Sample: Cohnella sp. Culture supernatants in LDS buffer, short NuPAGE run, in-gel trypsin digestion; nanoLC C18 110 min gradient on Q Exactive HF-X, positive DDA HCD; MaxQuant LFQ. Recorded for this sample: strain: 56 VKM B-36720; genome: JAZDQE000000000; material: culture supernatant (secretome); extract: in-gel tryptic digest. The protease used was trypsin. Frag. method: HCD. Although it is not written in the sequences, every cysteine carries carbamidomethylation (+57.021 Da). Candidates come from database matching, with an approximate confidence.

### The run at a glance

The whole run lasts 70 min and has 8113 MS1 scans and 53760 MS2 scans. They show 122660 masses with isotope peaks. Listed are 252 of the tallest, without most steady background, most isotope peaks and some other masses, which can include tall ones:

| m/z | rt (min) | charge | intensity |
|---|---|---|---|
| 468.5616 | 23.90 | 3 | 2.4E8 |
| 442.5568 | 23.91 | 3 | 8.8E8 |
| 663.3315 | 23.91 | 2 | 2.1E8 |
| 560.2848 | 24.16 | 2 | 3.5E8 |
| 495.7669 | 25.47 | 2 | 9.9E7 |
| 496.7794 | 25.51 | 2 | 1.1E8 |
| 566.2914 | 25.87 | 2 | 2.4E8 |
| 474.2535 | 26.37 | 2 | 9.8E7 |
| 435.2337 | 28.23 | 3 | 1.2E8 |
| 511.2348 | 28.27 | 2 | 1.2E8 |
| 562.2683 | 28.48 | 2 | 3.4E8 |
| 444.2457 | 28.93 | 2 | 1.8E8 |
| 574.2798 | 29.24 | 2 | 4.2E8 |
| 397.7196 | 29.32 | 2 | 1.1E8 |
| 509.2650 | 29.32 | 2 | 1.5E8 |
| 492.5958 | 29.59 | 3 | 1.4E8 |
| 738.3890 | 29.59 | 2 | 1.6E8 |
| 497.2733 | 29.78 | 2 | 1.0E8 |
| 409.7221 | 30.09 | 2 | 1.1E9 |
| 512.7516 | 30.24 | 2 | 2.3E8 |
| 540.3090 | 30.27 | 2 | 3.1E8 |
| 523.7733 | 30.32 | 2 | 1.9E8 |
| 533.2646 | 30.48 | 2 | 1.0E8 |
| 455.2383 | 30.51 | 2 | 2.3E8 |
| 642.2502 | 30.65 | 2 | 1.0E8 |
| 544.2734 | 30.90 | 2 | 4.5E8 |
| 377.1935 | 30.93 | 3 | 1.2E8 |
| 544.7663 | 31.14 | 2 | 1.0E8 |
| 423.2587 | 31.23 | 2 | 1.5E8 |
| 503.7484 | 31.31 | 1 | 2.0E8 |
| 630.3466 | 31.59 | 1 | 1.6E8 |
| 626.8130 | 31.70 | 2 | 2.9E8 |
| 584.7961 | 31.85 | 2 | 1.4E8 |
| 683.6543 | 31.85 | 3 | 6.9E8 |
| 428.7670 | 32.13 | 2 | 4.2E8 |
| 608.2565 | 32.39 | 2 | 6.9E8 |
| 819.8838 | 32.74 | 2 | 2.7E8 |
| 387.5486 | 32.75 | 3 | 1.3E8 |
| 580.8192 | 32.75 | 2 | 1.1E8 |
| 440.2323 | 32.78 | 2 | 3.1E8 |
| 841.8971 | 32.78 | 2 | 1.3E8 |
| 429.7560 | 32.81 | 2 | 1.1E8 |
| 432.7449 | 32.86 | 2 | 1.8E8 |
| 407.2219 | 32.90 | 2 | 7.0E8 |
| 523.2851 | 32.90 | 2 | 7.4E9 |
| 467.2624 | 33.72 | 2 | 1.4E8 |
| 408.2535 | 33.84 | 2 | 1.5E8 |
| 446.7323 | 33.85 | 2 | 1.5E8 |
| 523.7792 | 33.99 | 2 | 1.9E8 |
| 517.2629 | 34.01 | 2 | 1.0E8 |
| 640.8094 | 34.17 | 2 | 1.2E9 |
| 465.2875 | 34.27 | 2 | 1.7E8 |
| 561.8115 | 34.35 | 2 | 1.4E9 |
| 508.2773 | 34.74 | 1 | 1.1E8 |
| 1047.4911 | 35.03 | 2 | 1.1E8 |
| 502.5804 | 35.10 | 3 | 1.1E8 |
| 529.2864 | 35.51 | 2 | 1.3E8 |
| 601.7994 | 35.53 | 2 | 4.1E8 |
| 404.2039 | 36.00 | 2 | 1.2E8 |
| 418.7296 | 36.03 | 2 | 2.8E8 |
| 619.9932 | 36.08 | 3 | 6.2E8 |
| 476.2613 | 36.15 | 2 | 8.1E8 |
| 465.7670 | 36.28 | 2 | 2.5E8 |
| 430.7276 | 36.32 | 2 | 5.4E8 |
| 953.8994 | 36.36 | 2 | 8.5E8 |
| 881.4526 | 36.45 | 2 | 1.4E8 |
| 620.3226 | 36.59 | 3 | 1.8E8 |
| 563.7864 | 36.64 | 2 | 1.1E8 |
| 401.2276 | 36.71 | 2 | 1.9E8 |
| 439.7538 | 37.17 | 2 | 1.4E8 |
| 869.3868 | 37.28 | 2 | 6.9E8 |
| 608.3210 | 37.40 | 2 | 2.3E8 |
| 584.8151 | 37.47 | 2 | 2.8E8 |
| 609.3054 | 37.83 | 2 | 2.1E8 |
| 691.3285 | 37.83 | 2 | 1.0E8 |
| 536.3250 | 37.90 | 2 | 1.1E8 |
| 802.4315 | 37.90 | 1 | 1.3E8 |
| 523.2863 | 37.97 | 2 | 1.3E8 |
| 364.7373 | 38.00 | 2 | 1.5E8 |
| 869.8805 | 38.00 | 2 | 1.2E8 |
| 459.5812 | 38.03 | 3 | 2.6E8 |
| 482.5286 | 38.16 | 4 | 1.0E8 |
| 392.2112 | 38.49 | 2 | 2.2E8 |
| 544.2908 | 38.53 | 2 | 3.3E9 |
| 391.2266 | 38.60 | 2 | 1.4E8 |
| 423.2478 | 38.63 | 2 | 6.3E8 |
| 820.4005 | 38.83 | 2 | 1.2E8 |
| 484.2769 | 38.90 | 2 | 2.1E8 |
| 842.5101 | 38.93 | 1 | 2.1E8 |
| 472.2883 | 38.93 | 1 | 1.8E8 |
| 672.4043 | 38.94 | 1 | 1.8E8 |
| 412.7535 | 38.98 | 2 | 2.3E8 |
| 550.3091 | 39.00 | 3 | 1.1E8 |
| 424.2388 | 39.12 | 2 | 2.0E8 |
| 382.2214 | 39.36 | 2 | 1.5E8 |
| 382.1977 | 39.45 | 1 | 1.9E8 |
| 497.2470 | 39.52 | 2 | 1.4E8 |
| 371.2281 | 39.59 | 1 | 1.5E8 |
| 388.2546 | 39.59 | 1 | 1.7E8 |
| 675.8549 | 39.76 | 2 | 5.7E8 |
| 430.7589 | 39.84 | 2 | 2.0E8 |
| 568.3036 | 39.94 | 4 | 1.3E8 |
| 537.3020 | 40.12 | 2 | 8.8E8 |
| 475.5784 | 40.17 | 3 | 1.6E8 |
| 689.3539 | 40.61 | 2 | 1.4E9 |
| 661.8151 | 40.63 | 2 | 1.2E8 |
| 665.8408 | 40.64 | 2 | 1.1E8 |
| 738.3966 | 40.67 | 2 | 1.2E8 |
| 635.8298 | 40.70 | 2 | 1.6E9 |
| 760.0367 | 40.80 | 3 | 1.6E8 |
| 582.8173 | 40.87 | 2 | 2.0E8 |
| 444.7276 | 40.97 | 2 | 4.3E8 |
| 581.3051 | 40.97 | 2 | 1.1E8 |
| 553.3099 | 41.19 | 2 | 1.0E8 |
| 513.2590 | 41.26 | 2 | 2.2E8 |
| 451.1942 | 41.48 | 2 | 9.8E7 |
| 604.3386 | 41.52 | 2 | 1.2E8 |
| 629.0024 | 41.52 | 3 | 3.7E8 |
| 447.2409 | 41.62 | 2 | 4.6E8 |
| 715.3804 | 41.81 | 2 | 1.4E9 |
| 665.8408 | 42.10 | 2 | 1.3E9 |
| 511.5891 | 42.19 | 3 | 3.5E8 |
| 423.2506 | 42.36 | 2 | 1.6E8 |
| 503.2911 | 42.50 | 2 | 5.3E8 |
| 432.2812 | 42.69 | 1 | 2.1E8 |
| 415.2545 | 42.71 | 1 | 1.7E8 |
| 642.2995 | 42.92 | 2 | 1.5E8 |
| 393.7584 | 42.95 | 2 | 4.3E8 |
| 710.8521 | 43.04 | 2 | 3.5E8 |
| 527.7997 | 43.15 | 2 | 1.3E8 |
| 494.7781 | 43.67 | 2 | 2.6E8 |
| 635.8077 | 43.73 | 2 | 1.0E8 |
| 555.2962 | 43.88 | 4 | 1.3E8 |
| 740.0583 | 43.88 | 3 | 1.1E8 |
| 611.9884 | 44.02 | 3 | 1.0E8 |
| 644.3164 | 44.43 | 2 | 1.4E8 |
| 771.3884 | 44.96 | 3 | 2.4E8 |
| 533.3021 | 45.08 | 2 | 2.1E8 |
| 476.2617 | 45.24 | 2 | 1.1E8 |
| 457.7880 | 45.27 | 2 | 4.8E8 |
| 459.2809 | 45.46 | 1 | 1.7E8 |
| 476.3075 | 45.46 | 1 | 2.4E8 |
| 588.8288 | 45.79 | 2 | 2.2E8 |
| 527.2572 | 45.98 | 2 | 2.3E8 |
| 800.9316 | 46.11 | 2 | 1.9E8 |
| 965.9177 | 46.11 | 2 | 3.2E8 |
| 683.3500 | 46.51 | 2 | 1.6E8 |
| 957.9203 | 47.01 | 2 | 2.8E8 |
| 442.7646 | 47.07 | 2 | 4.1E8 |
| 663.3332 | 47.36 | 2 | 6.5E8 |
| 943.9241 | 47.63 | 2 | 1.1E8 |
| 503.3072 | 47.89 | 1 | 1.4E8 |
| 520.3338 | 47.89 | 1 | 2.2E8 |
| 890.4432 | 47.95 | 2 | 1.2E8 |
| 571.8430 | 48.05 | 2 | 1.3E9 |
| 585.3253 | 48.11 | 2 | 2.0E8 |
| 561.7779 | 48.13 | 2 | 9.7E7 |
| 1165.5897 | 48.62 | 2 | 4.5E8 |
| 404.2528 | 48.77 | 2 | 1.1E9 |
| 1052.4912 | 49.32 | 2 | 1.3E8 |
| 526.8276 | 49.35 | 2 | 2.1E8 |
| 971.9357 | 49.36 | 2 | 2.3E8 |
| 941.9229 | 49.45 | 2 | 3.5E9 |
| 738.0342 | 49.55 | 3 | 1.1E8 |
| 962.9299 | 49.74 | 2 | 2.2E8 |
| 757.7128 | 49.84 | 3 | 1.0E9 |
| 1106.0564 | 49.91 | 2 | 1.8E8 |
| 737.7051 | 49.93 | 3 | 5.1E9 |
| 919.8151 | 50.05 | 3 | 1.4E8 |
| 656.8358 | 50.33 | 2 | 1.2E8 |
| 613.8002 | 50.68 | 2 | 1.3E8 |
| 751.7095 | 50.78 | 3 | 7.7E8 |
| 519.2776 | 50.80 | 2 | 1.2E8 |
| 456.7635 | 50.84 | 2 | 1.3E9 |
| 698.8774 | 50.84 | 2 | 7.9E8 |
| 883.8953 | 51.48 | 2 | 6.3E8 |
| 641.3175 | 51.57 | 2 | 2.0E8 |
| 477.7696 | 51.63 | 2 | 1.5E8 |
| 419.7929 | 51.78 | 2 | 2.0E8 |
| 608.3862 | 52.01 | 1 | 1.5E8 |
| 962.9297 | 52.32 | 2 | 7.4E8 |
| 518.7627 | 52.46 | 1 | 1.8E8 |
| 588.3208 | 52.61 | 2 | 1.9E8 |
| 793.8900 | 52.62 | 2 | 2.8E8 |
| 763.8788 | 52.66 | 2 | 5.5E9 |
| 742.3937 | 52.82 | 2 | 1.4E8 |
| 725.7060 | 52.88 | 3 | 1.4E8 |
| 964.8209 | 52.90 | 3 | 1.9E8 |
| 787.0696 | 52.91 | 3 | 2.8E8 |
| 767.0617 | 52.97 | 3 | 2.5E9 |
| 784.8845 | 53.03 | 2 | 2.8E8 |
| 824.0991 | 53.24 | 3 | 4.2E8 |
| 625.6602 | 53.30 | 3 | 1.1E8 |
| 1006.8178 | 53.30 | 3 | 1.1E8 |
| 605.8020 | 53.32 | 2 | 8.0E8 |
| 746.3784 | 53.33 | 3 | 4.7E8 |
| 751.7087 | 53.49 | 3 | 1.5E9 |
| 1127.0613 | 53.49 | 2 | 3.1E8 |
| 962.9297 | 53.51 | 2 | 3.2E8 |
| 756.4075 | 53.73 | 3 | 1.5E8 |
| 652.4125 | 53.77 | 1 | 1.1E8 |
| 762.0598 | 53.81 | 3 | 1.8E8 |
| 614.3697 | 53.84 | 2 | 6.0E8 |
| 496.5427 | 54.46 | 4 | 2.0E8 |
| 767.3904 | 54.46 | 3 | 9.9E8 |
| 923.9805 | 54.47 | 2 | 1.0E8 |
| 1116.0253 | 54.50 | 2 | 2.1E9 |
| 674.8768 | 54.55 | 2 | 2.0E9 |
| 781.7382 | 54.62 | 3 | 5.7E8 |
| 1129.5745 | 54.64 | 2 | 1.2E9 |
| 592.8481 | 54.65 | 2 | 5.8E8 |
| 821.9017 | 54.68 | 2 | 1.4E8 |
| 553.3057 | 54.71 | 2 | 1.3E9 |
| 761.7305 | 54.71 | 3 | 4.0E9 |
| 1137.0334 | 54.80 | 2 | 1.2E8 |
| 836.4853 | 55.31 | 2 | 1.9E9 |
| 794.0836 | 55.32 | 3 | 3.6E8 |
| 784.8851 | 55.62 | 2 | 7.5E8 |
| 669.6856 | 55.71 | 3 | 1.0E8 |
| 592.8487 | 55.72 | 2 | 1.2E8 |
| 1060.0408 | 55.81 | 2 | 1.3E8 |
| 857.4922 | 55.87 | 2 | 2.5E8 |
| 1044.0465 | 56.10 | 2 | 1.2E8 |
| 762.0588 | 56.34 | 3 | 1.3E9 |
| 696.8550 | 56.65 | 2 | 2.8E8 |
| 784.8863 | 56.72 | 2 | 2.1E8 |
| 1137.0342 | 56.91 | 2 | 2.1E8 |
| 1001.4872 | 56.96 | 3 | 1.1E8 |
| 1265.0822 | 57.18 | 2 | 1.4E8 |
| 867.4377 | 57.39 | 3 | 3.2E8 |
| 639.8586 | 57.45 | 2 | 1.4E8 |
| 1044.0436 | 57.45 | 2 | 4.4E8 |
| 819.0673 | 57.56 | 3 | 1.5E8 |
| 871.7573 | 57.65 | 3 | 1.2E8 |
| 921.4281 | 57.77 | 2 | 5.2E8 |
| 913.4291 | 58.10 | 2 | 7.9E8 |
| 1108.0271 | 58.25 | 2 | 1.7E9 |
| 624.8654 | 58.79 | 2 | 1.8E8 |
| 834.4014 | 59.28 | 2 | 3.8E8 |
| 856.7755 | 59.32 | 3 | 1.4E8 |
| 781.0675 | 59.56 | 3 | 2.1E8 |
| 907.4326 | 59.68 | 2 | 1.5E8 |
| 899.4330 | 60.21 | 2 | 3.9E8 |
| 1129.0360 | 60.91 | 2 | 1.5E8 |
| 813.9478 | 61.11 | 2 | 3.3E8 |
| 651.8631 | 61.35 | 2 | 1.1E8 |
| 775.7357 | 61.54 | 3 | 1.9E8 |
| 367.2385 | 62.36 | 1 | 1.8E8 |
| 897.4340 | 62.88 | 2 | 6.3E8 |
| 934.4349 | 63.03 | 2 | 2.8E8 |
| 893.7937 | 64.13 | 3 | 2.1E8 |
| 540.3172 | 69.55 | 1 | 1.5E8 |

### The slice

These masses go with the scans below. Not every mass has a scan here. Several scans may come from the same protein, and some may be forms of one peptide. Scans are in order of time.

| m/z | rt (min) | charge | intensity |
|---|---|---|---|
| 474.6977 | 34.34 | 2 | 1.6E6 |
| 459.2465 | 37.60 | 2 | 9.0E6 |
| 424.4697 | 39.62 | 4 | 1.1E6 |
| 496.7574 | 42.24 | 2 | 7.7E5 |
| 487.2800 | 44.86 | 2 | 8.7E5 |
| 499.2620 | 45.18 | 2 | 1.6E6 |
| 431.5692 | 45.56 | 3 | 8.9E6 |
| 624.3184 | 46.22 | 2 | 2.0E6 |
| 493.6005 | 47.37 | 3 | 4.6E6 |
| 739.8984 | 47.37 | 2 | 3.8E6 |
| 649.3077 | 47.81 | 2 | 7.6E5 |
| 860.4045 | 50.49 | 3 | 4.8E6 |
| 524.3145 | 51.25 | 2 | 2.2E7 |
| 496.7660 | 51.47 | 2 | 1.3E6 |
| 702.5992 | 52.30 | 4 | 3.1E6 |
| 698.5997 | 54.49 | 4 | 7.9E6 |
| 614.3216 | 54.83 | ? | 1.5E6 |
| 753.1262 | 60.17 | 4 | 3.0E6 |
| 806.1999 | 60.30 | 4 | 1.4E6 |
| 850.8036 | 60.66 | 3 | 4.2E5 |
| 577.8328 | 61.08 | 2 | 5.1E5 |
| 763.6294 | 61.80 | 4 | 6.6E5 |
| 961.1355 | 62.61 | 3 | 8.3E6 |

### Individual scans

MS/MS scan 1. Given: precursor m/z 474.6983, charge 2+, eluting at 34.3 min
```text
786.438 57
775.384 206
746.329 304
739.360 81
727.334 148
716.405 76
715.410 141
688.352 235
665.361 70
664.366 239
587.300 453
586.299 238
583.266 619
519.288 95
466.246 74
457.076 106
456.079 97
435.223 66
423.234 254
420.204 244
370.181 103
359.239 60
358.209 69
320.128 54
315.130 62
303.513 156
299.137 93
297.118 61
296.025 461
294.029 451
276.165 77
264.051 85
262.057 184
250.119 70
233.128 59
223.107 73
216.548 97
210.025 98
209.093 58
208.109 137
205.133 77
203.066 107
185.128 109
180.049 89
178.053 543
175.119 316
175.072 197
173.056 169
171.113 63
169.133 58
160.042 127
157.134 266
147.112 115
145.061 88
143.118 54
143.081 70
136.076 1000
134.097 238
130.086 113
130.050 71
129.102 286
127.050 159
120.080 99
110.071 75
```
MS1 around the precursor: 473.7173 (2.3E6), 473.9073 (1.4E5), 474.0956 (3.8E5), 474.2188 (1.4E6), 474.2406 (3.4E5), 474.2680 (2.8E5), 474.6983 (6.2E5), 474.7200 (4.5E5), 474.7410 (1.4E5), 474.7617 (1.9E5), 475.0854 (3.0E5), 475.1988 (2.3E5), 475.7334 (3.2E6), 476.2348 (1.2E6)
Matched peaks: 136.076 imm(Y); 175.072 a2; 175.119 y1; 203.066 b2; 420.204 y3; 583.266 y4; 746.329 y5
Interpretation: DSYYNMR
Probability correct: 90%
Source protein: a variant or close relative of Peptidase T (pepT, A0A3D9HV12, Cohnella phaseoli)

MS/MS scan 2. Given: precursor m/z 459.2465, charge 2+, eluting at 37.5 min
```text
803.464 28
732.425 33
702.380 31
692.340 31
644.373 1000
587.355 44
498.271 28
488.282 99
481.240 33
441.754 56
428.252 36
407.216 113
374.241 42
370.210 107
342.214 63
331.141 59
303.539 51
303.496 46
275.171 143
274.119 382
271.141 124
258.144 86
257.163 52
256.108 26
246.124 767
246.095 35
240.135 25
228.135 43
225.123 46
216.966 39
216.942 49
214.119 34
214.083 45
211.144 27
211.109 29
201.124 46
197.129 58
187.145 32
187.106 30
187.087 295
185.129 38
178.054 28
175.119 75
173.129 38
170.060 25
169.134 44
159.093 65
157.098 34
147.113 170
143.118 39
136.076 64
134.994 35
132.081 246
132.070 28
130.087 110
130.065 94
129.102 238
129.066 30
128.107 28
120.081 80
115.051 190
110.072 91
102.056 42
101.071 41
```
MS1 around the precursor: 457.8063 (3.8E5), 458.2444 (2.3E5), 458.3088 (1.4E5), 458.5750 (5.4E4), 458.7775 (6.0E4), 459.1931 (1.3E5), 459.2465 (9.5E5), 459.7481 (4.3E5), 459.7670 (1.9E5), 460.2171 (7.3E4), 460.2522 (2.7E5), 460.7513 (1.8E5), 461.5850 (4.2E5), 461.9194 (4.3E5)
Matched peaks: 101.071 imm(Q); 129.102 y1-H2O; 130.087 y1-NH3; 147.113 y1; 157.098 int(GV); 159.093 imm(W); 214.119 int(VN); 228.135 int(VQ); 246.124 a2; 256.108 b2-H2O; 257.163 y2-H2O; 258.144 y2-NH3; 271.141 int(GVN); 274.119 b2; 275.171 y2; 331.141 b3; 370.210 int(GVNV); 374.241 y3; 407.216 y7-NH3 2+; 488.282 y4; 587.355 y5; 644.373 y6
Interpretation: SWGVNVQK
Probability correct: 99%
Source protein: Large ribosomal subunit protein bL28 (rpmB, A0ABT6THX8, Cohnella hashimotonis)

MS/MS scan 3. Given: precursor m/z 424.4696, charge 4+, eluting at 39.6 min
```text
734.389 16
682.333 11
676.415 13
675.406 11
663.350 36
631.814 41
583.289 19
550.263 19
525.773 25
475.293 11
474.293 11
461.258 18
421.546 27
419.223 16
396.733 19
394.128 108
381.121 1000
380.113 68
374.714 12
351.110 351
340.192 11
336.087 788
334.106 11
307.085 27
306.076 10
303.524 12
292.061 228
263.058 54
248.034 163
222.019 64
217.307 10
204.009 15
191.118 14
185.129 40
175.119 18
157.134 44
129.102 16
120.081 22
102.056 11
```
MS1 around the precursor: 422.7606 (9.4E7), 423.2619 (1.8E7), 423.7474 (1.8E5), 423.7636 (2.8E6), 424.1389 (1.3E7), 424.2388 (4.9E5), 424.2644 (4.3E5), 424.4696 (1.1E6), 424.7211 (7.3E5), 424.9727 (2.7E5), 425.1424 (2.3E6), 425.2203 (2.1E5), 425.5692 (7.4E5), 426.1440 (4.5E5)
Matched peaks: 102.056 imm(E); 120.081 imm(F); 157.134 a2; 175.119 y1; 185.129 b2; 340.192 y6 2+; 396.733 y7 2+; 421.546 y11 3+; 461.258 y8 2+; 525.773 y9 2+; 583.289 y10 2+; 631.814 y11 2+; 682.333 y12 2+
Interpretation: IAFTPDEEIGRGPHR
Probability correct: 90%
Source protein: Peptidase T (pepT, A0A3D9HV12, Cohnella phaseoli)

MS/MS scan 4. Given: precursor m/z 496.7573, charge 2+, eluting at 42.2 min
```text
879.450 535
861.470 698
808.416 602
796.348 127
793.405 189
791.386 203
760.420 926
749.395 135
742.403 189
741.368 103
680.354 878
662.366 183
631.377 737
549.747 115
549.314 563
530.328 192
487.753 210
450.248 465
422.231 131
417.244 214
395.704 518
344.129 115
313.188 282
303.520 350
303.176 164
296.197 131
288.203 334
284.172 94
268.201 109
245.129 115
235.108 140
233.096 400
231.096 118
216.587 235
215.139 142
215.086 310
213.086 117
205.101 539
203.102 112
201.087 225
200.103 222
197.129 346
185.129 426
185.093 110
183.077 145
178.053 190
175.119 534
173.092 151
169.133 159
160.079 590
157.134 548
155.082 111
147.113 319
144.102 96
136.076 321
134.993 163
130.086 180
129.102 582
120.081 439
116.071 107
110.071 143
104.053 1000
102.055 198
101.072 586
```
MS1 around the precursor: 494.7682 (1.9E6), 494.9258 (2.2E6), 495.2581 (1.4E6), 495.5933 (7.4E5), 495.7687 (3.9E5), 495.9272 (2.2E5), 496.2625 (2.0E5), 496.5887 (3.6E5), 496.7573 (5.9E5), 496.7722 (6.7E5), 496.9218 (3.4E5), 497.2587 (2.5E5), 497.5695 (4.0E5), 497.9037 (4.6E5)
Matched peaks: 102.055 imm(E); 104.053 imm(M); 175.119 y1; 205.101 a2; 215.086 b2-H2O; 233.096 b2; 288.203 y2; 344.129 b3-H2O; 417.244 y3; 422.231 y7-H2O 2+; 487.753 prec-H2O 2+; 530.328 y4; 631.377 y5; 742.403 y6-H2O; 760.420 y6; 861.470 y7
Interpretation: MTETLELR
Probability correct: 99%
Source protein: asparagine synthase (glutamine-hydrolyzing) (asnB, A0ABT6TDB6, Cohnella hashimotonis)

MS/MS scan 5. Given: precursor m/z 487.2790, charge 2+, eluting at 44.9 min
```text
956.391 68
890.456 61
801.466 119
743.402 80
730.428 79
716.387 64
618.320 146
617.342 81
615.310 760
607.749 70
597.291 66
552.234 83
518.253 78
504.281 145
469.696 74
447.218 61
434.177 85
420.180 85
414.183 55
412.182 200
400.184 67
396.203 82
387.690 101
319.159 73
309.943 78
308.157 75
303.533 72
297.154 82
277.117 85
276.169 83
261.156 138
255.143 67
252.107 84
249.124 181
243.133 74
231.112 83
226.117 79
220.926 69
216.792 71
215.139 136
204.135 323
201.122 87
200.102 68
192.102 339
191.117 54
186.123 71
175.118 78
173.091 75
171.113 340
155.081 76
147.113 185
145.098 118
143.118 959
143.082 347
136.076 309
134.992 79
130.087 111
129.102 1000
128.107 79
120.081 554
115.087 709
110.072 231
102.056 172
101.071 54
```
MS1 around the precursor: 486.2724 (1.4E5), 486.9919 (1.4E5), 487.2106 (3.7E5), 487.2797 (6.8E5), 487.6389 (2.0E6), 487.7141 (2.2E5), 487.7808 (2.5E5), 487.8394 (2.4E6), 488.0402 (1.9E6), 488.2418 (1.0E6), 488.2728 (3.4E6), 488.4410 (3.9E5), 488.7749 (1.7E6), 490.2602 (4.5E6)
Matched peaks: 102.056 imm(E); 129.102 y1-H2O; 130.087 y1-NH3; 145.098 a2; 147.113 y1; 155.081 b2-H2O; 173.091 b2; 226.117 b3-H2O; 597.291 b6-H2O; 615.310 b6; 617.342 y5; 730.428 y6; 801.466 y7
Interpretation: ATAIEEIVK
Probability correct: 65%
Other possibilities: something unlisted, probability 35%
Source protein: TetR/AcrR family transcriptional regulator (KB449_23540, A0ABT6TMI2, Cohnella hashimotonis), if the peptide is right

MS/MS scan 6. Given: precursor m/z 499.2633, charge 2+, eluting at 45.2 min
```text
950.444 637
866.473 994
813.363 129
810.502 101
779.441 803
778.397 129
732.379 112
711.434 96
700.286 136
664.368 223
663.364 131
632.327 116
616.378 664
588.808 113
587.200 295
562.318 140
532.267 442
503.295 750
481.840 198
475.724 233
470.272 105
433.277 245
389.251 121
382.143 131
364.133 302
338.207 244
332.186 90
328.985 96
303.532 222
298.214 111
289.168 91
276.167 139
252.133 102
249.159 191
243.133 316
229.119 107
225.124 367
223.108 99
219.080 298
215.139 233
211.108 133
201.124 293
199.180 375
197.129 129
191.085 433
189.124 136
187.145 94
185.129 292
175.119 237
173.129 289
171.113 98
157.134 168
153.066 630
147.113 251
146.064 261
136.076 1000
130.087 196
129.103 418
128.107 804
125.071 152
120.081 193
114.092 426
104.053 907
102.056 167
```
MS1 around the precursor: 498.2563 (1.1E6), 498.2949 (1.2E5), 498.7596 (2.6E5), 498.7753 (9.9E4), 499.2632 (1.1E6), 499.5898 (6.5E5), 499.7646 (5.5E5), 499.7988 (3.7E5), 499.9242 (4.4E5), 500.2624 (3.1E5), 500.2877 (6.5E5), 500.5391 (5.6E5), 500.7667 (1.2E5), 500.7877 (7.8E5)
Matched peaks: 104.053 imm(M); 136.076 imm(Y); 175.119 y1; 191.085 a2; 219.080 b2; 276.167 y2; 364.133 b3-H2O; 382.143 b3; 389.251 y3; 503.295 y4; 616.378 y5; 779.441 y6; 866.473 y7
Interpretation: MSYLNITR
Probability correct: 99%
Source protein: asparagine synthase (glutamine-hydrolyzing) (asnB, A0ABT6TDB6, Cohnella hashimotonis)

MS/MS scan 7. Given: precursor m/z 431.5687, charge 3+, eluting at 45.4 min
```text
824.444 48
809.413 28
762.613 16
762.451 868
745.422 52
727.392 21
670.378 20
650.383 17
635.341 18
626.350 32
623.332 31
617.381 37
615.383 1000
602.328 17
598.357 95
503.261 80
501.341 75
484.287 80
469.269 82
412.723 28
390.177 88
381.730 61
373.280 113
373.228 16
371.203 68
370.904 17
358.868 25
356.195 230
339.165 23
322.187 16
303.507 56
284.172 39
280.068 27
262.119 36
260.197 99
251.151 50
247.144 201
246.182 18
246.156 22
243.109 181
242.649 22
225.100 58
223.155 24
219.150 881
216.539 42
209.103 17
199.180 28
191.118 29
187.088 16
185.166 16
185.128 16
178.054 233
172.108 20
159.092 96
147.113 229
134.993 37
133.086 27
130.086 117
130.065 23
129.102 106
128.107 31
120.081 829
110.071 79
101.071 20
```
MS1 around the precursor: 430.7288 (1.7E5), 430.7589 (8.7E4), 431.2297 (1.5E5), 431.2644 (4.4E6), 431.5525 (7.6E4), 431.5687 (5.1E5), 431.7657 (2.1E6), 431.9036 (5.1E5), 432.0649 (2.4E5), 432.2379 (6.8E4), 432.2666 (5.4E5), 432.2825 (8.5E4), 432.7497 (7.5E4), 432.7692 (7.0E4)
Matched peaks: 110.071 imm(H); 120.081 imm(F); 129.102 y1-H2O; 130.086 y1-NH3; 147.113 y1; 159.092 imm(W); 191.118 a2; 242.649 y4 2+; 284.172 y2; 322.187 int(AHL); 358.868 y9 3+; 371.203 y3; 412.723 y7 2+; 469.269 y8 2+; 484.287 y4; 623.332 b6; 670.378 y5; 727.392 y6; 809.413 b7; 824.444 y7
Interpretation: FAHLPGWLSHK
Probability correct: 99%
Source protein: Gfo/Idh/MocA family oxidoreductase (KB449_13415, A0ABT6TJ47, Cohnella hashimotonis)

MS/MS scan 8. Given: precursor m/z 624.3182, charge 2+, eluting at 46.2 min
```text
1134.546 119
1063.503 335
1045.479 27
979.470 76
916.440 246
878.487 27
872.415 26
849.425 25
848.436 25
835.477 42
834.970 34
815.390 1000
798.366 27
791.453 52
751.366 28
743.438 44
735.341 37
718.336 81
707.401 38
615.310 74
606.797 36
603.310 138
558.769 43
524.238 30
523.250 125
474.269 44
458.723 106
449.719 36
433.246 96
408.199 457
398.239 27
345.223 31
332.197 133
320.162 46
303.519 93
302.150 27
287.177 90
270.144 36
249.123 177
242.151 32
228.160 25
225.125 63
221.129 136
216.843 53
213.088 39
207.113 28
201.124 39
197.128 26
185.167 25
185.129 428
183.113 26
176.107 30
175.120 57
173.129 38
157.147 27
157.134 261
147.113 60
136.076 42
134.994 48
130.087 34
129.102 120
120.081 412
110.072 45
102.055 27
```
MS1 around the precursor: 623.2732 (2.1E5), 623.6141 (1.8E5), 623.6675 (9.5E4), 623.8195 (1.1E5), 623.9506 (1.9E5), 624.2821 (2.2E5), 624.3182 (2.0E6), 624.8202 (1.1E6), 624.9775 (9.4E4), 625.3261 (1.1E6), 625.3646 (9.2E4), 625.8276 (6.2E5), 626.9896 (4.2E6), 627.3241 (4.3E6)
Relative to scan 3, the neutral mass is about 447.23 Da lighter. The peaks in common include that scan's b2 and y1. Shifted by that mass, divided by the ion's charge: that scan's y11 2+ to 408.199 (y7 2+ here), y12 2+ to 458.723 (y8 2+ here).
Matched peaks: 102.055 imm(E); 120.081 imm(F); 157.134 a2; 175.120 y1; 185.129 b2; 213.088 int(PD); 221.129 int(FT-CO); 249.123 int(FT); 302.150 int(AFT-H2O); 320.162 int(AFT); 332.197 b3; 345.223 y3; 408.199 y7 2+; 433.246 b4; 449.719 y8-H2O 2+; 458.723 y8 2+; 474.269 y4; 523.250 y9-H2O 2+; 558.769 y10-H2O 2+; 603.310 y5; 615.310 prec-H2O 2+; 718.336 y6; 798.366 y7-NH3; 815.390 y7; 916.440 y8; 1063.503 y9; 1134.546 y10
Interpretation: IAFTPDEEIGR
Probability correct: 99%
Source protein: Peptidase T (pepT, A0A3D9HV12, Cohnella phaseoli)

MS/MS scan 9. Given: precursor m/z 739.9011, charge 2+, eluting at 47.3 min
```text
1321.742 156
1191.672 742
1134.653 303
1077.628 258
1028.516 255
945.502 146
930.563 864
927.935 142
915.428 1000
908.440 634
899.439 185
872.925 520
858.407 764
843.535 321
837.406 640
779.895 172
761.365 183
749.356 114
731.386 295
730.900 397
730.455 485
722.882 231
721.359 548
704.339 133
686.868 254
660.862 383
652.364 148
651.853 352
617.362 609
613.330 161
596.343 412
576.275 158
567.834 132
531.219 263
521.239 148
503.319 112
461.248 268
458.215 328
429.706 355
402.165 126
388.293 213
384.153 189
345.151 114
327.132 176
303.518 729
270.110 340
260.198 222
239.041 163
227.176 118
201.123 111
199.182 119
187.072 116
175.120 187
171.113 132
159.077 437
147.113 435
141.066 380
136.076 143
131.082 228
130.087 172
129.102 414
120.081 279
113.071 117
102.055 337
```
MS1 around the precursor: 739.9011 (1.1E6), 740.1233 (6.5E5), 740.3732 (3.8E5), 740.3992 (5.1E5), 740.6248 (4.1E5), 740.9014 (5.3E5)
Matched peaks: 102.055 imm(E); 120.081 imm(F); 129.102 y1-H2O; 130.087 y1-NH3; 131.082 a2; 141.066 b2-H2O; 147.113 y1; 159.077 b2; 187.072 int(EG); 199.182 int(LI-CO); 201.123 int(SL); 227.176 int(LI); 260.198 y2; 270.110 b3-H2O; 327.132 b4-H2O; 384.153 b5-H2O; 388.293 y3; 402.165 b5; 503.319 y4; 531.219 b6-H2O; 567.834 y10 2+; 596.343 y11 2+; 617.362 y5; 651.853 y12-H2O 2+; 660.862 y12 2+; 721.359 a8; 730.455 y6; 730.900 prec-H2O 2+; 731.386 prec-NH3 2+; 749.356 b8; 843.535 y7; 930.563 y8; 1077.628 y9; 1134.653 y10; 1191.672 y11
Interpretation: GTEGGFSLINDKLK
Probability correct: 99%
Source protein: Gfo/Idh/MocA family oxidoreductase (KB449_13415, A0ABT6TJ47, Cohnella hashimotonis)

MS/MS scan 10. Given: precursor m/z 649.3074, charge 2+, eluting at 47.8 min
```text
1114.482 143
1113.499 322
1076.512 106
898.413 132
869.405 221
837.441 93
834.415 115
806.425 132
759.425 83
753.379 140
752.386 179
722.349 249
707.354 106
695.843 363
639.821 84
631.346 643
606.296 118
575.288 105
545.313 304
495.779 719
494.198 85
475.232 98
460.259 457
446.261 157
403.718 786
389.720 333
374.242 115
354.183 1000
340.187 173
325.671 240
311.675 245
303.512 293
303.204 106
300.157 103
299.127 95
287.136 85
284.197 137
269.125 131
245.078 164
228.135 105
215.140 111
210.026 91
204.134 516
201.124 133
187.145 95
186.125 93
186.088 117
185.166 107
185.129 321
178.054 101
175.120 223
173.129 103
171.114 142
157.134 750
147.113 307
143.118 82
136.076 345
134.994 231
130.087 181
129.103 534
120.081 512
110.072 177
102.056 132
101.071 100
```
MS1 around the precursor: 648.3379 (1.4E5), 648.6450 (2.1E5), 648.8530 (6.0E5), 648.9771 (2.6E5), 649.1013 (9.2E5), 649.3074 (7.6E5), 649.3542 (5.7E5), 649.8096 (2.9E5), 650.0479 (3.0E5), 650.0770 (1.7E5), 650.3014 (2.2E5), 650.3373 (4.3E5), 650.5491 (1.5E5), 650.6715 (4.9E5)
Matched peaks: 102.056 imm(E); 120.081 imm(F); 129.103 y1-H2O; 130.087 y1-NH3; 147.113 y1; 157.134 a2; 185.129 b2; 300.157 b3; 575.288 y5; 722.349 y6; 869.405 y7; 1113.499 y9
Interpretation: AIDEFFNNAEK
Probability correct: 99%
Source protein: TetR/AcrR family transcriptional regulator (KB449_23540, A0ABT6TMI2, Cohnella hashimotonis)

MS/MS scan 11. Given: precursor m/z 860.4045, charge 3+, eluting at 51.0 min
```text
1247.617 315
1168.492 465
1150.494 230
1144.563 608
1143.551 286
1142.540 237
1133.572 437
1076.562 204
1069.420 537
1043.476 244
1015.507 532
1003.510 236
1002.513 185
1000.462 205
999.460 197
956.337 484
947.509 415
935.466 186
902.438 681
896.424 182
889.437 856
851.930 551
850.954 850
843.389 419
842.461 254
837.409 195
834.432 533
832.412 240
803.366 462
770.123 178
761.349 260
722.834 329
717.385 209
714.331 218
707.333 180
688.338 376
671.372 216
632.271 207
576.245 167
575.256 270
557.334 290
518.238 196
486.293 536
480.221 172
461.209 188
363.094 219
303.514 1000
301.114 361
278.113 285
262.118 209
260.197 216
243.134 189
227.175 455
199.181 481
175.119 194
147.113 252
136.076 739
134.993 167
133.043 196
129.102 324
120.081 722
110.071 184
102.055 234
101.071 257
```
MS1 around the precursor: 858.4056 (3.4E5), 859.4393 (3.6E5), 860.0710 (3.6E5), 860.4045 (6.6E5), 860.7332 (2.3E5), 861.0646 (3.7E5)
Matched peaks: 102.055 a1; 110.071 imm(H); 129.102 y1-H2O; 133.043 imm(C(cam)); 136.076 imm(Y); 147.113 y1; 260.197 y2; 301.114 int(NGE); 486.293 y4; 557.334 y5; 671.372 y6; 834.432 y7; 947.509 y8; 956.337 b8; 1069.420 b9; 1076.562 y9; 1133.572 y10; 1150.494 b10-H2O; 1168.492 b10; 1247.617 y11
Interpretation: EAEDHDCVIVYNGELYNAPELK as its M+1 isotope
Probability correct: 98%
Source protein: asparagine synthase (glutamine-hydrolyzing) (asnB, A0ABT6TDB6, Cohnella hashimotonis)

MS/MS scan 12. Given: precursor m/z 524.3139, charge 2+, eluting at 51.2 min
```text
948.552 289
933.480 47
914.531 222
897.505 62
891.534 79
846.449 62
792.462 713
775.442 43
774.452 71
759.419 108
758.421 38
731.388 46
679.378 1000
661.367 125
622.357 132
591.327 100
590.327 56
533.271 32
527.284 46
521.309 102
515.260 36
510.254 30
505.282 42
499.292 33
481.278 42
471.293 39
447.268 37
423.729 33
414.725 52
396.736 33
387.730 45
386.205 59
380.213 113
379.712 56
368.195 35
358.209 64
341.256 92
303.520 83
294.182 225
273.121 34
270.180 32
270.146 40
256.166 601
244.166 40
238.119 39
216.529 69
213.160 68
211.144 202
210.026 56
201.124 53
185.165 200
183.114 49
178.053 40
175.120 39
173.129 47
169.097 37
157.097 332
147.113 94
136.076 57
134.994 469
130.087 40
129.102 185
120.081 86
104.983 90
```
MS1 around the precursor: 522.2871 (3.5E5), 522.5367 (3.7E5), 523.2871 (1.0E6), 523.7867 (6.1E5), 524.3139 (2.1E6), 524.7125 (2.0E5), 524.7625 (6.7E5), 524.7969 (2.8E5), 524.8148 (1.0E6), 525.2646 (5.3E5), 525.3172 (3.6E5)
Matched peaks: 120.081 imm(F); 129.102 a2; 130.087 y1-NH3; 147.113 y1; 157.097 b2; 185.165 int(VI-CO); 213.160 int(VI); 256.166 b3; 270.180 int(GVI); 273.121 int(GTGG); 294.182 y2; 387.730 y8-H2O 2+; 396.736 y8 2+; 521.309 y5; 622.357 y6; 661.367 y7-H2O; 679.378 y7; 774.452 y8-H2O; 775.442 y8-NH3; 792.462 y8; 891.534 y9; 948.552 y10
Interpretation: VGVIGTGGIFK
Probability correct: 99%
Source protein: Gfo/Idh/MocA family oxidoreductase (KB449_13415, A0ABT6TJ47, Cohnella hashimotonis)

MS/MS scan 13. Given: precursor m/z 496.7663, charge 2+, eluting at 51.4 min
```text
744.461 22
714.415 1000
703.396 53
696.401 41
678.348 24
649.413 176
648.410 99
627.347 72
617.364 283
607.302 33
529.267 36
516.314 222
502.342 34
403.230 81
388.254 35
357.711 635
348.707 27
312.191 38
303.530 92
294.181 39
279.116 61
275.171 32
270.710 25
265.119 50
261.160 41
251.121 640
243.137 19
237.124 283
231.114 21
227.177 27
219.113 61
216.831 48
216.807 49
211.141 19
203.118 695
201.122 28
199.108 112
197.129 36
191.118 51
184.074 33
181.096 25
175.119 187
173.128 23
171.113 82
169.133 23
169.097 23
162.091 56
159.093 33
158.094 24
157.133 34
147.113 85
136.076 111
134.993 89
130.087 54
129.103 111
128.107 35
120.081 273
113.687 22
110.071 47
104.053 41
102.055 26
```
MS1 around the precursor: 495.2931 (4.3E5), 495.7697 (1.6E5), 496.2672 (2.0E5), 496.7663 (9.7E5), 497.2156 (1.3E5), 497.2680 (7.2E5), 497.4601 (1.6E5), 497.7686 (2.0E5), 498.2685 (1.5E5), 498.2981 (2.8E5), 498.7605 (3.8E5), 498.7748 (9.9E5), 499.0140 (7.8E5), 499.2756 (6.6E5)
Matched peaks: 104.053 imm(M); 120.081 imm(F); 158.094 y1-NH3; 171.113 int(PT-CO); 175.119 y1; 181.096 int(PT-H2O); 199.108 int(PT); 227.177 int(LL); 251.121 a2; 279.116 b2; 294.181 int(PTL-H2O); 312.191 int(PTL); 348.707 y6-H2O 2+; 357.711 y6 2+; 403.230 y3; 516.314 y4; 617.364 y5; 696.401 y6-H2O; 714.415 y6
Interpretation: FMPTLLDR
Probability correct: 99%
Source protein: asparagine synthase (glutamine-hydrolyzing) (asnB, A0ABT6TDB6, Cohnella hashimotonis)

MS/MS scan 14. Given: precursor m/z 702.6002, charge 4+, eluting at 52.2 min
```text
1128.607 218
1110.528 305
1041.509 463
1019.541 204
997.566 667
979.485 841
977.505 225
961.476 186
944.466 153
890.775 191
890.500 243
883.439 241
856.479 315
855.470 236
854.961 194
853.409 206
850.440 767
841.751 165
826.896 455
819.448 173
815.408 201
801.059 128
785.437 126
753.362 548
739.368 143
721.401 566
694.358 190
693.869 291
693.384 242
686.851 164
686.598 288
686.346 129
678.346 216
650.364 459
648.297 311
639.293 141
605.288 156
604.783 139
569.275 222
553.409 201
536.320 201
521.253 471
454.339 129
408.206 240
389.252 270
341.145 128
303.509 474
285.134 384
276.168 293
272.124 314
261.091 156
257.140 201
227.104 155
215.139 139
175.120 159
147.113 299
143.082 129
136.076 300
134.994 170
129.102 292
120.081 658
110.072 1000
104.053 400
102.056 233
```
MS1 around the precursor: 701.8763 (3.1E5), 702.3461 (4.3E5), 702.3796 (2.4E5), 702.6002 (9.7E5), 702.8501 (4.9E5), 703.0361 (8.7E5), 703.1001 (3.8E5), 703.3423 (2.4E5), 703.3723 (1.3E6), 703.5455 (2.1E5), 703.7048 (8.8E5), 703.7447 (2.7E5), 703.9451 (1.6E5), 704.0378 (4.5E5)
Matched peaks: 102.056 imm(E); 104.053 imm(M); 110.072 imm(H); 120.081 imm(F); 129.102 y1-H2O; 147.113 y1; 257.140 a2; 272.124 int(GVD); 285.134 b2; 408.206 y7 2+; 521.253 y9 2+; 569.275 y10-NH3 2+; 604.783 b10 2+; 605.288 b10 2+ M+1; 639.293 b11-H2O 2+; 648.297 b11 2+; 678.346 y6; 686.346 prec-CH4SO 4+; 686.598 prec-CH4SO 4+ M+1; 686.851 prec-CH4SO 4+ M+2; 753.362 b13 2+; 815.408 y7; 826.896 b14 2+; 883.439 b15 2+; 961.476 y17 2+; 977.505 y9-CH4SO; 1041.509 y9
Interpretation: HFVECVLGHESPIFLPEHGVDM[+15.9949]IK as its M+1 isotope
Probability correct: 90%
Source protein: Gfo/Idh/MocA family oxidoreductase (KB449_13415, A0ABT6TJ47, Cohnella hashimotonis)

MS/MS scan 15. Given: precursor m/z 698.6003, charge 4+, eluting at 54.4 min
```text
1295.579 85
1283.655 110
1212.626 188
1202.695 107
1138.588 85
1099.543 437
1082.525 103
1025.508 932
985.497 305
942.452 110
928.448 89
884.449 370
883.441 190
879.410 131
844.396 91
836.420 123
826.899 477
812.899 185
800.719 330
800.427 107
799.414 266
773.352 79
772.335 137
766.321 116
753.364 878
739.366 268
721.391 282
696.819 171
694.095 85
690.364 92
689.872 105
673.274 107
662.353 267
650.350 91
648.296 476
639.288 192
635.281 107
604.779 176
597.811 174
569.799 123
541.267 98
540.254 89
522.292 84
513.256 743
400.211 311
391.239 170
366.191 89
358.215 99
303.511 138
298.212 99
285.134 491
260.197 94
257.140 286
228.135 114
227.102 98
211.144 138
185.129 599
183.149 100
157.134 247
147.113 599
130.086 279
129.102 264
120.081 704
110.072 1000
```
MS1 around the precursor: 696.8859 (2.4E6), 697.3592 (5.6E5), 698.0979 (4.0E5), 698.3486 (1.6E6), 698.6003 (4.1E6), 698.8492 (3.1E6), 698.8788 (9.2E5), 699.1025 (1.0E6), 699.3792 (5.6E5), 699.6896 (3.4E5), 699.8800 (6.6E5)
Matched peaks: 110.072 imm(H); 120.081 imm(F); 129.102 y1-H2O; 130.086 y1-NH3; 147.113 y1; 183.149 int(PI-CO); 211.144 int(PI); 227.102 int(PE); 257.140 a2; 260.197 y2; 285.134 b2; 358.215 int(PIF); 366.191 b3-H2O; 391.239 y3; 400.211 y7 2+; 513.256 y9 2+; 540.254 b9 2+; 569.799 y10 2+; 604.779 b10 2+; 635.281 int(PEHGVD); 639.288 b11-H2O 2+; 648.296 b11 2+; 662.353 y6; 673.274 b5; 694.095 prec-NH3 4+; 696.819 b12 2+; 753.364 b13 2+; 772.335 b6; 799.414 y7; 800.719 b21 3+; 826.899 b14 2+; 844.396 b22 3+; 883.441 b15 2+; 928.448 y8; 942.452 b8; 1025.508 y9; 1138.588 y10; 1295.579 b11
Interpretation: HFVECVLGHESPIFLPEHGVDMIK as its M+1 isotope
Probability correct: 99%
Source protein: Gfo/Idh/MocA family oxidoreductase (KB449_13415, A0ABT6TJ47, Cohnella hashimotonis)

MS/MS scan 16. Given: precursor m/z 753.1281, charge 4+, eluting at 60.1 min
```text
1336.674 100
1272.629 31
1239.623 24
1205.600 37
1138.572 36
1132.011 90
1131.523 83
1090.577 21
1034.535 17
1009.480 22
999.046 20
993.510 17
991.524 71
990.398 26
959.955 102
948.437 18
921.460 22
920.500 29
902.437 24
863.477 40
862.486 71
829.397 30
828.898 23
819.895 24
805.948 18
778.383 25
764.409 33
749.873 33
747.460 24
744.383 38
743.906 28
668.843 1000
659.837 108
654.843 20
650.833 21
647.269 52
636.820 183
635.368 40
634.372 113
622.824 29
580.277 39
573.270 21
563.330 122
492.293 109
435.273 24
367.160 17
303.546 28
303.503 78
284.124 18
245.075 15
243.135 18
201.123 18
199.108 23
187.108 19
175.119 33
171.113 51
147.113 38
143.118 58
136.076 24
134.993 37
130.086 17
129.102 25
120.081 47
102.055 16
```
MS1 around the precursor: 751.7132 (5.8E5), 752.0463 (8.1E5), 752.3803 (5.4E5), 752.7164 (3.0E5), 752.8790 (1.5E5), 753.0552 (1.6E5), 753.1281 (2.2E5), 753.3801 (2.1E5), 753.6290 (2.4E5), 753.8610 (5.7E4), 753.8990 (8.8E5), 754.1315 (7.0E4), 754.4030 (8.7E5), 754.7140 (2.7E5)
Matched peaks: 102.055 imm(E); 120.081 imm(F); 175.119 y1; 284.124 int(PDA); 435.273 y3; 492.293 y4; 563.330 y5; 580.277 b11 2+; 634.372 y6; 636.820 b12 2+; 647.269 int(PEGTFD); 747.460 y7; 749.873 b14 2+; 778.383 b15 2+; 819.895 b16-H2O 2+; 828.898 b16 2+; 829.397 b16 2+ M+1; 862.486 y8; 902.437 b17 2+; 959.955 b18 2+; 991.524 y9; 1009.480 b19 2+; 1090.577 y10; 1131.523 b21 2+; 1205.600 y11; 1272.629 b12
Interpretation: KFADRPDASGNIPEGTFDVEDLAAGFIR as its M+1 isotope
Probability correct: 99%
Source protein: Gfo/Idh/MocA family oxidoreductase (KB449_13415, A0ABT6TJ47, Cohnella hashimotonis)

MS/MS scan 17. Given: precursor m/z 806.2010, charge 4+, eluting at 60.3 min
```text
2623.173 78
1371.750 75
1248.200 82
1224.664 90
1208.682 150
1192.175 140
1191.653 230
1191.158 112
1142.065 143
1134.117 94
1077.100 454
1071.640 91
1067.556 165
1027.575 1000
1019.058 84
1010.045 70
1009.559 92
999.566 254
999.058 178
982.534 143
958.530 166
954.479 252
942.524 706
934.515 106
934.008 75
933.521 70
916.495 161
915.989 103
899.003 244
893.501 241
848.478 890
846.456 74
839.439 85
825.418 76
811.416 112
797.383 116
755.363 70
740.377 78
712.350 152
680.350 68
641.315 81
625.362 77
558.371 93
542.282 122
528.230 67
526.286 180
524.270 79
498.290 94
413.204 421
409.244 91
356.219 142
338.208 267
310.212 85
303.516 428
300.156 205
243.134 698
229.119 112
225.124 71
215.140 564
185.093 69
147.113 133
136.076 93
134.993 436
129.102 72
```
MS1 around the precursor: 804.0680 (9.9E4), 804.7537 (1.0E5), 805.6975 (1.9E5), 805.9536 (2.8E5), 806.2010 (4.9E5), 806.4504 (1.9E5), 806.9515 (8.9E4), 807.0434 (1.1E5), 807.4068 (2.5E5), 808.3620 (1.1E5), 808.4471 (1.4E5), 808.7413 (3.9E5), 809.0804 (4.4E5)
Matched peaks: 129.102 y1-H2O; 136.076 imm(Y); 147.113 y1; 185.093 int(PS); 215.140 a2; 225.124 b2-H2O; 229.119 int(ID); 243.134 b2; 300.156 int(IAD); 338.208 b3-H2O; 356.219 b3; 409.244 b4-H2O; 413.204 int(DPSI); 524.270 b5-H2O; 526.286 int(PSIDI); 542.282 b5; 558.371 y5; 839.439 b8; 848.478 y15 2+; 893.501 y25 3+; 899.003 y16 2+; 933.521 y17-H2O 2+; 934.008 y17-NH3 2+; 934.515 y17-NH3 2+ M+1; 942.524 y17 2+; 954.479 b9; 999.058 y18 2+; 999.566 y18 2+ M+1; 1019.058 y19-NH3 2+; 1027.575 y19 2+; 1067.556 b10; 1071.640 y10; 1077.100 y20 2+; 1191.158 y22 2+; 1191.653 y22 2+ M+1; 1371.750 y12
Interpretation: ELIADPSIDIVGISTPNLYHSEIAIAALRK as its M+2 isotope
Probability correct: 99%
Source protein: Gfo/Idh/MocA family oxidoreductase (KB449_13415, A0ABT6TJ47, Cohnella hashimotonis)

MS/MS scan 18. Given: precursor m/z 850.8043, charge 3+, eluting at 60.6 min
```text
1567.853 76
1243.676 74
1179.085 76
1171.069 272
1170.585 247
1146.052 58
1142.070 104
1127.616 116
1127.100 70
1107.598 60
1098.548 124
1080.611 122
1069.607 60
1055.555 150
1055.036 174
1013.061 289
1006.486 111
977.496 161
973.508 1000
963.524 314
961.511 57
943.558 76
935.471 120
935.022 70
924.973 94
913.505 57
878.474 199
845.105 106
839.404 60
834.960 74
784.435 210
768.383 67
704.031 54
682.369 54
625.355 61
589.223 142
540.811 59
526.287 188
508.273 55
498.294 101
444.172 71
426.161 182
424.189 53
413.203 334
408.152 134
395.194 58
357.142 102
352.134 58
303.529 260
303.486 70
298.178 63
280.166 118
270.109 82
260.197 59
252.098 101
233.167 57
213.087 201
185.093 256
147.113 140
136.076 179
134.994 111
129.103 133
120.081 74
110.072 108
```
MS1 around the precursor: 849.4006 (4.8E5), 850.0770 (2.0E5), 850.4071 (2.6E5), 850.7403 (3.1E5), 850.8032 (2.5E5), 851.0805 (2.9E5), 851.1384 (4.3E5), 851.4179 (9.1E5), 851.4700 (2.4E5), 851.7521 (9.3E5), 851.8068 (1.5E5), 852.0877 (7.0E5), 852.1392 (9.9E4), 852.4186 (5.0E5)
Matched peaks: 110.072 imm(H); 136.076 imm(Y); 185.093 b2; 280.166 b3-H2O; 298.178 b3; 395.194 b4-H2O; 413.203 b4; 498.294 a5; 508.273 b5-H2O; 526.287 b5; 540.811 y10 2+; 625.355 b6; 682.369 b7; 784.435 y14 2+; 834.960 y15 2+; 878.474 y16 2+; 935.022 y17 2+; 943.558 y9; 963.524 y18 2+; 1013.061 y19 2+; 1069.607 y20 2+; 1080.611 b11; 1127.100 y21 2+; 1243.676 y11; 1567.853 y14
Interpretation: PSIDIVGISTPNLYHSEIAIAALR
Probability correct: 99%
Source protein: Gfo/Idh/MocA family oxidoreductase (KB449_13415, A0ABT6TJ47, Cohnella hashimotonis)

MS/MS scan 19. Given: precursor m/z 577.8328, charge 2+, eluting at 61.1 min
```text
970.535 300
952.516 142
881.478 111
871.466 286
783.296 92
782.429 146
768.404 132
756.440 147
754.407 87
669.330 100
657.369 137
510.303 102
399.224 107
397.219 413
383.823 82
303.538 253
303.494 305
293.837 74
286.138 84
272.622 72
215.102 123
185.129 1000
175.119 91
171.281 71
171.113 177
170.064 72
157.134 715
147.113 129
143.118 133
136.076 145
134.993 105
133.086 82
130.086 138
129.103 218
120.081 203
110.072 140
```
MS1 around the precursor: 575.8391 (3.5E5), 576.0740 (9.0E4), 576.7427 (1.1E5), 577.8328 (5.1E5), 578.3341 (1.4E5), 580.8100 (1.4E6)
Matched peaks: 110.072 imm(H); 120.081 imm(F); 143.118 int(AV-CO); 157.134 a2; 171.113 int(AV); 185.129 b2; 215.102 int(VD); 286.138 int(AVD); 397.219 y4; 399.224 b4; 510.303 y5; 657.369 y6; 756.440 y7; 871.466 y8; 952.516 b9; 970.535 y9
Interpretation: LAVDVFLHGIA
Probability correct: 99%
Source protein: TetR/AcrR family transcriptional regulator (KB449_23540, A0ABT6TMI2, Cohnella hashimotonis)

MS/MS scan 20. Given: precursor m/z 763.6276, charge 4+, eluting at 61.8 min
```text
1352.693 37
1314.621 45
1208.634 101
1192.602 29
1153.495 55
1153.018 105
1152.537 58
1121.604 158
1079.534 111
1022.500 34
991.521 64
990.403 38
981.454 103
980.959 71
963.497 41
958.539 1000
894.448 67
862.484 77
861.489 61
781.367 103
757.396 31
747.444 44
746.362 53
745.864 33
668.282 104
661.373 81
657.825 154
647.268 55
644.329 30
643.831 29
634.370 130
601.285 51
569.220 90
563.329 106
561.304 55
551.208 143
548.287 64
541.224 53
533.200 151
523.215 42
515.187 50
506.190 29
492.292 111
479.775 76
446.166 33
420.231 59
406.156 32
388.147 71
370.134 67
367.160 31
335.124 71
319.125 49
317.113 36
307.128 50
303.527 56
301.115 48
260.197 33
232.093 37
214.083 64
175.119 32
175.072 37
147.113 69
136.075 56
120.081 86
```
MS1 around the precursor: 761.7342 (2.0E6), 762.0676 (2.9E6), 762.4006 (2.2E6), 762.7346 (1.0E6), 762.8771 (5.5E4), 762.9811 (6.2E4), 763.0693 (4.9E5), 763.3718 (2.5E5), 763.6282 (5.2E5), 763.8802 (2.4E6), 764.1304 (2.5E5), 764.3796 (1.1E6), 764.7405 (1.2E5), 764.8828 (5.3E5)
Matched peaks: 120.081 imm(F); 175.119 y1; 492.292 y4; 563.329 y5; 634.370 y6; 747.444 y7; 862.484 y8; 981.454 b18 2+; 991.521 y9; 1153.018 b21 2+; 1352.693 y12
Interpretation: [+43.0058]-KFADRPDASGNIPEGTFDVEDLAAGFIR
Probability correct: 20%
Other possibilities: K[+43.0058]FADRPDASGNIPEGTFDVEDLAAGFIR, probability 5%; something unlisted, probability 75%
Source protein: Gfo/Idh/MocA family oxidoreductase (KB449_13415, A0ABT6TJ47, Cohnella hashimotonis), if the peptide is right

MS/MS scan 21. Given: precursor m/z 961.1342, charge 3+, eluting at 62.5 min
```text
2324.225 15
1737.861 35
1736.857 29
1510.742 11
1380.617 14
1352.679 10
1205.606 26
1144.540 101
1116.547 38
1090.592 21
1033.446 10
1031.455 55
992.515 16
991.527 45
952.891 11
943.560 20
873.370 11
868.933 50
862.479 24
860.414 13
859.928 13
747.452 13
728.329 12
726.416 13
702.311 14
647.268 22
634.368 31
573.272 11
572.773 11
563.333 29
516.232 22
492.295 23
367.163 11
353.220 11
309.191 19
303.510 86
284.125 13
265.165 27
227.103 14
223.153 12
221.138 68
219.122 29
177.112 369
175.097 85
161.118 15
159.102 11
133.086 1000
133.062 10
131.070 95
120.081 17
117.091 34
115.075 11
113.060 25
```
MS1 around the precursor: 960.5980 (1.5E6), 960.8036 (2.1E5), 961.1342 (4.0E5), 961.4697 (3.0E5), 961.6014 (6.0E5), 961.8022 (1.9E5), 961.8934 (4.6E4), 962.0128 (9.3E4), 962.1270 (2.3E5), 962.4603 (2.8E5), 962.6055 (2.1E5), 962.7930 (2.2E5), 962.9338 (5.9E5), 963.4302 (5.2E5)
Matched peaks: 120.081 imm(F); 284.125 int(PDA); 492.295 y4; 516.232 b10 2+; 563.333 y5; 572.773 b11 2+; 573.272 b11 2+ M+1; 634.368 y6; 647.268 int(PEGTFD); 702.311 b6; 747.452 y7; 859.928 y16-H2O 2+; 860.414 y16-NH3 2+; 862.479 y8; 868.933 y16 2+; 991.527 y9; 1031.455 b10; 1090.592 y10; 1116.547 a11; 1144.540 b11; 1205.606 y11; 1352.679 y12; 1510.742 y14; 1736.857 y16; 1737.861 y16 M+1
Interpretation: FADRPDASGNIPEGTFDVEDLAAGFIR as its M+1 isotope
Probability correct: 99%
Source protein: Gfo/Idh/MocA family oxidoreductase (KB449_13415, A0ABT6TJ47, Cohnella hashimotonis)

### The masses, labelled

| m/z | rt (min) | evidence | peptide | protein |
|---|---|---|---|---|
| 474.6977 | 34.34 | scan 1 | DSYYNMR | a variant or close relative of pepT |
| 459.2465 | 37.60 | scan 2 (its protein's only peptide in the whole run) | SWGVNVQK | rpmB (rests on one peptide) |
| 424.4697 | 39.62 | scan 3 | IAFTPDEEIGRGPHR | pepT |
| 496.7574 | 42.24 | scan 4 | MTETLELR | asnB |
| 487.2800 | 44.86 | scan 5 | ATAIEEIVK (uncertain) | TetR/AcrR family transcriptional regulator (A0ABT6TMI2), if the peptide is right |
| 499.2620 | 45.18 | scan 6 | MSYLNITR | asnB |
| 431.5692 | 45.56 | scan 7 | FAHLPGWLSHK | Gfo/Idh/MocA family oxidoreductase (A0ABT6TJ47) |
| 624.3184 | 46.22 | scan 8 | IAFTPDEEIGR | pepT |
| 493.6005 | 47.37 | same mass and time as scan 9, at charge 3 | GTEGGFSLINDKLK | Gfo/Idh/MocA family oxidoreductase (A0ABT6TJ47) |
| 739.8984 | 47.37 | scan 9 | GTEGGFSLINDKLK | Gfo/Idh/MocA family oxidoreductase (A0ABT6TJ47) |
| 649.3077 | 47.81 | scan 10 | AIDEFFNNAEK | TetR/AcrR family transcriptional regulator (A0ABT6TMI2) |
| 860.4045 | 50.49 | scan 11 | EAEDHDCVIVYNGELYNAPELK as its M+1 isotope | asnB |
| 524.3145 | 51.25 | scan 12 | VGVIGTGGIFK | Gfo/Idh/MocA family oxidoreductase (A0ABT6TJ47) |
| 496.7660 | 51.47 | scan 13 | FMPTLLDR | asnB |
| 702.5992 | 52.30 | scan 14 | HFVECVLGHESPIFLPEHGVDM[+15.9949]IK as its M+1 isotope | Gfo/Idh/MocA family oxidoreductase (A0ABT6TJ47) |
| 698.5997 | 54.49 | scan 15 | HFVECVLGHESPIFLPEHGVDMIK as its M+1 isotope | Gfo/Idh/MocA family oxidoreductase (A0ABT6TJ47) |
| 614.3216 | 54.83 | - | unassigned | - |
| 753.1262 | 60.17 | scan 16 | KFADRPDASGNIPEGTFDVEDLAAGFIR as its M+1 isotope | Gfo/Idh/MocA family oxidoreductase (A0ABT6TJ47) |
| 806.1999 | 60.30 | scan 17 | ELIADPSIDIVGISTPNLYHSEIAIAALRK as its M+2 isotope | Gfo/Idh/MocA family oxidoreductase (A0ABT6TJ47) |
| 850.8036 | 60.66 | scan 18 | PSIDIVGISTPNLYHSEIAIAALR | Gfo/Idh/MocA family oxidoreductase (A0ABT6TJ47) |
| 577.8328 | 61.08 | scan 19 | LAVDVFLHGIA | TetR/AcrR family transcriptional regulator (A0ABT6TMI2) |
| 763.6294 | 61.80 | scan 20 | [+43.0058]-KFADRPDASGNIPEGTFDVEDLAAGFIR (only a guess) | Gfo/Idh/MocA family oxidoreductase (A0ABT6TJ47), if the peptide is right |
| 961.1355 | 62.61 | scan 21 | FADRPDASGNIPEGTFDVEDLAAGFIR as its M+1 isotope | Gfo/Idh/MocA family oxidoreductase (A0ABT6TJ47) |

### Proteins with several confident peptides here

- Scans 1, 3 and 8: 3 peptides of Peptidase T (pepT, A0A3D9HV12, Cohnella phaseoli) or of its close relatives.
- Scans 4, 6, 11 and 13: 4 peptides of asparagine synthase (glutamine-hydrolyzing) (asnB, A0ABT6TDB6, Cohnella hashimotonis). These scans cover residues 24-31, 69-90 and 459-474 of its 617 residues.
- Scans 7, 9, 12, 14, 15, 16, 17, 18 and 21: 8 peptides of Gfo/Idh/MocA family oxidoreductase (KB449_13415, A0ABT6TJ47, Cohnella hashimotonis). These scans cover residues 5-26, 59-88, 207-234, 262-275 and 305-328 of its 345 residues. Scan 20 may belong here too.
- Scans 10 and 19: 2 peptides of TetR/AcrR family transcriptional regulator (KB449_23540, A0ABT6TMI2, Cohnella hashimotonis). These scans cover residues 106-116 and 185-195 of its 195 residues. Scan 5 may belong here too.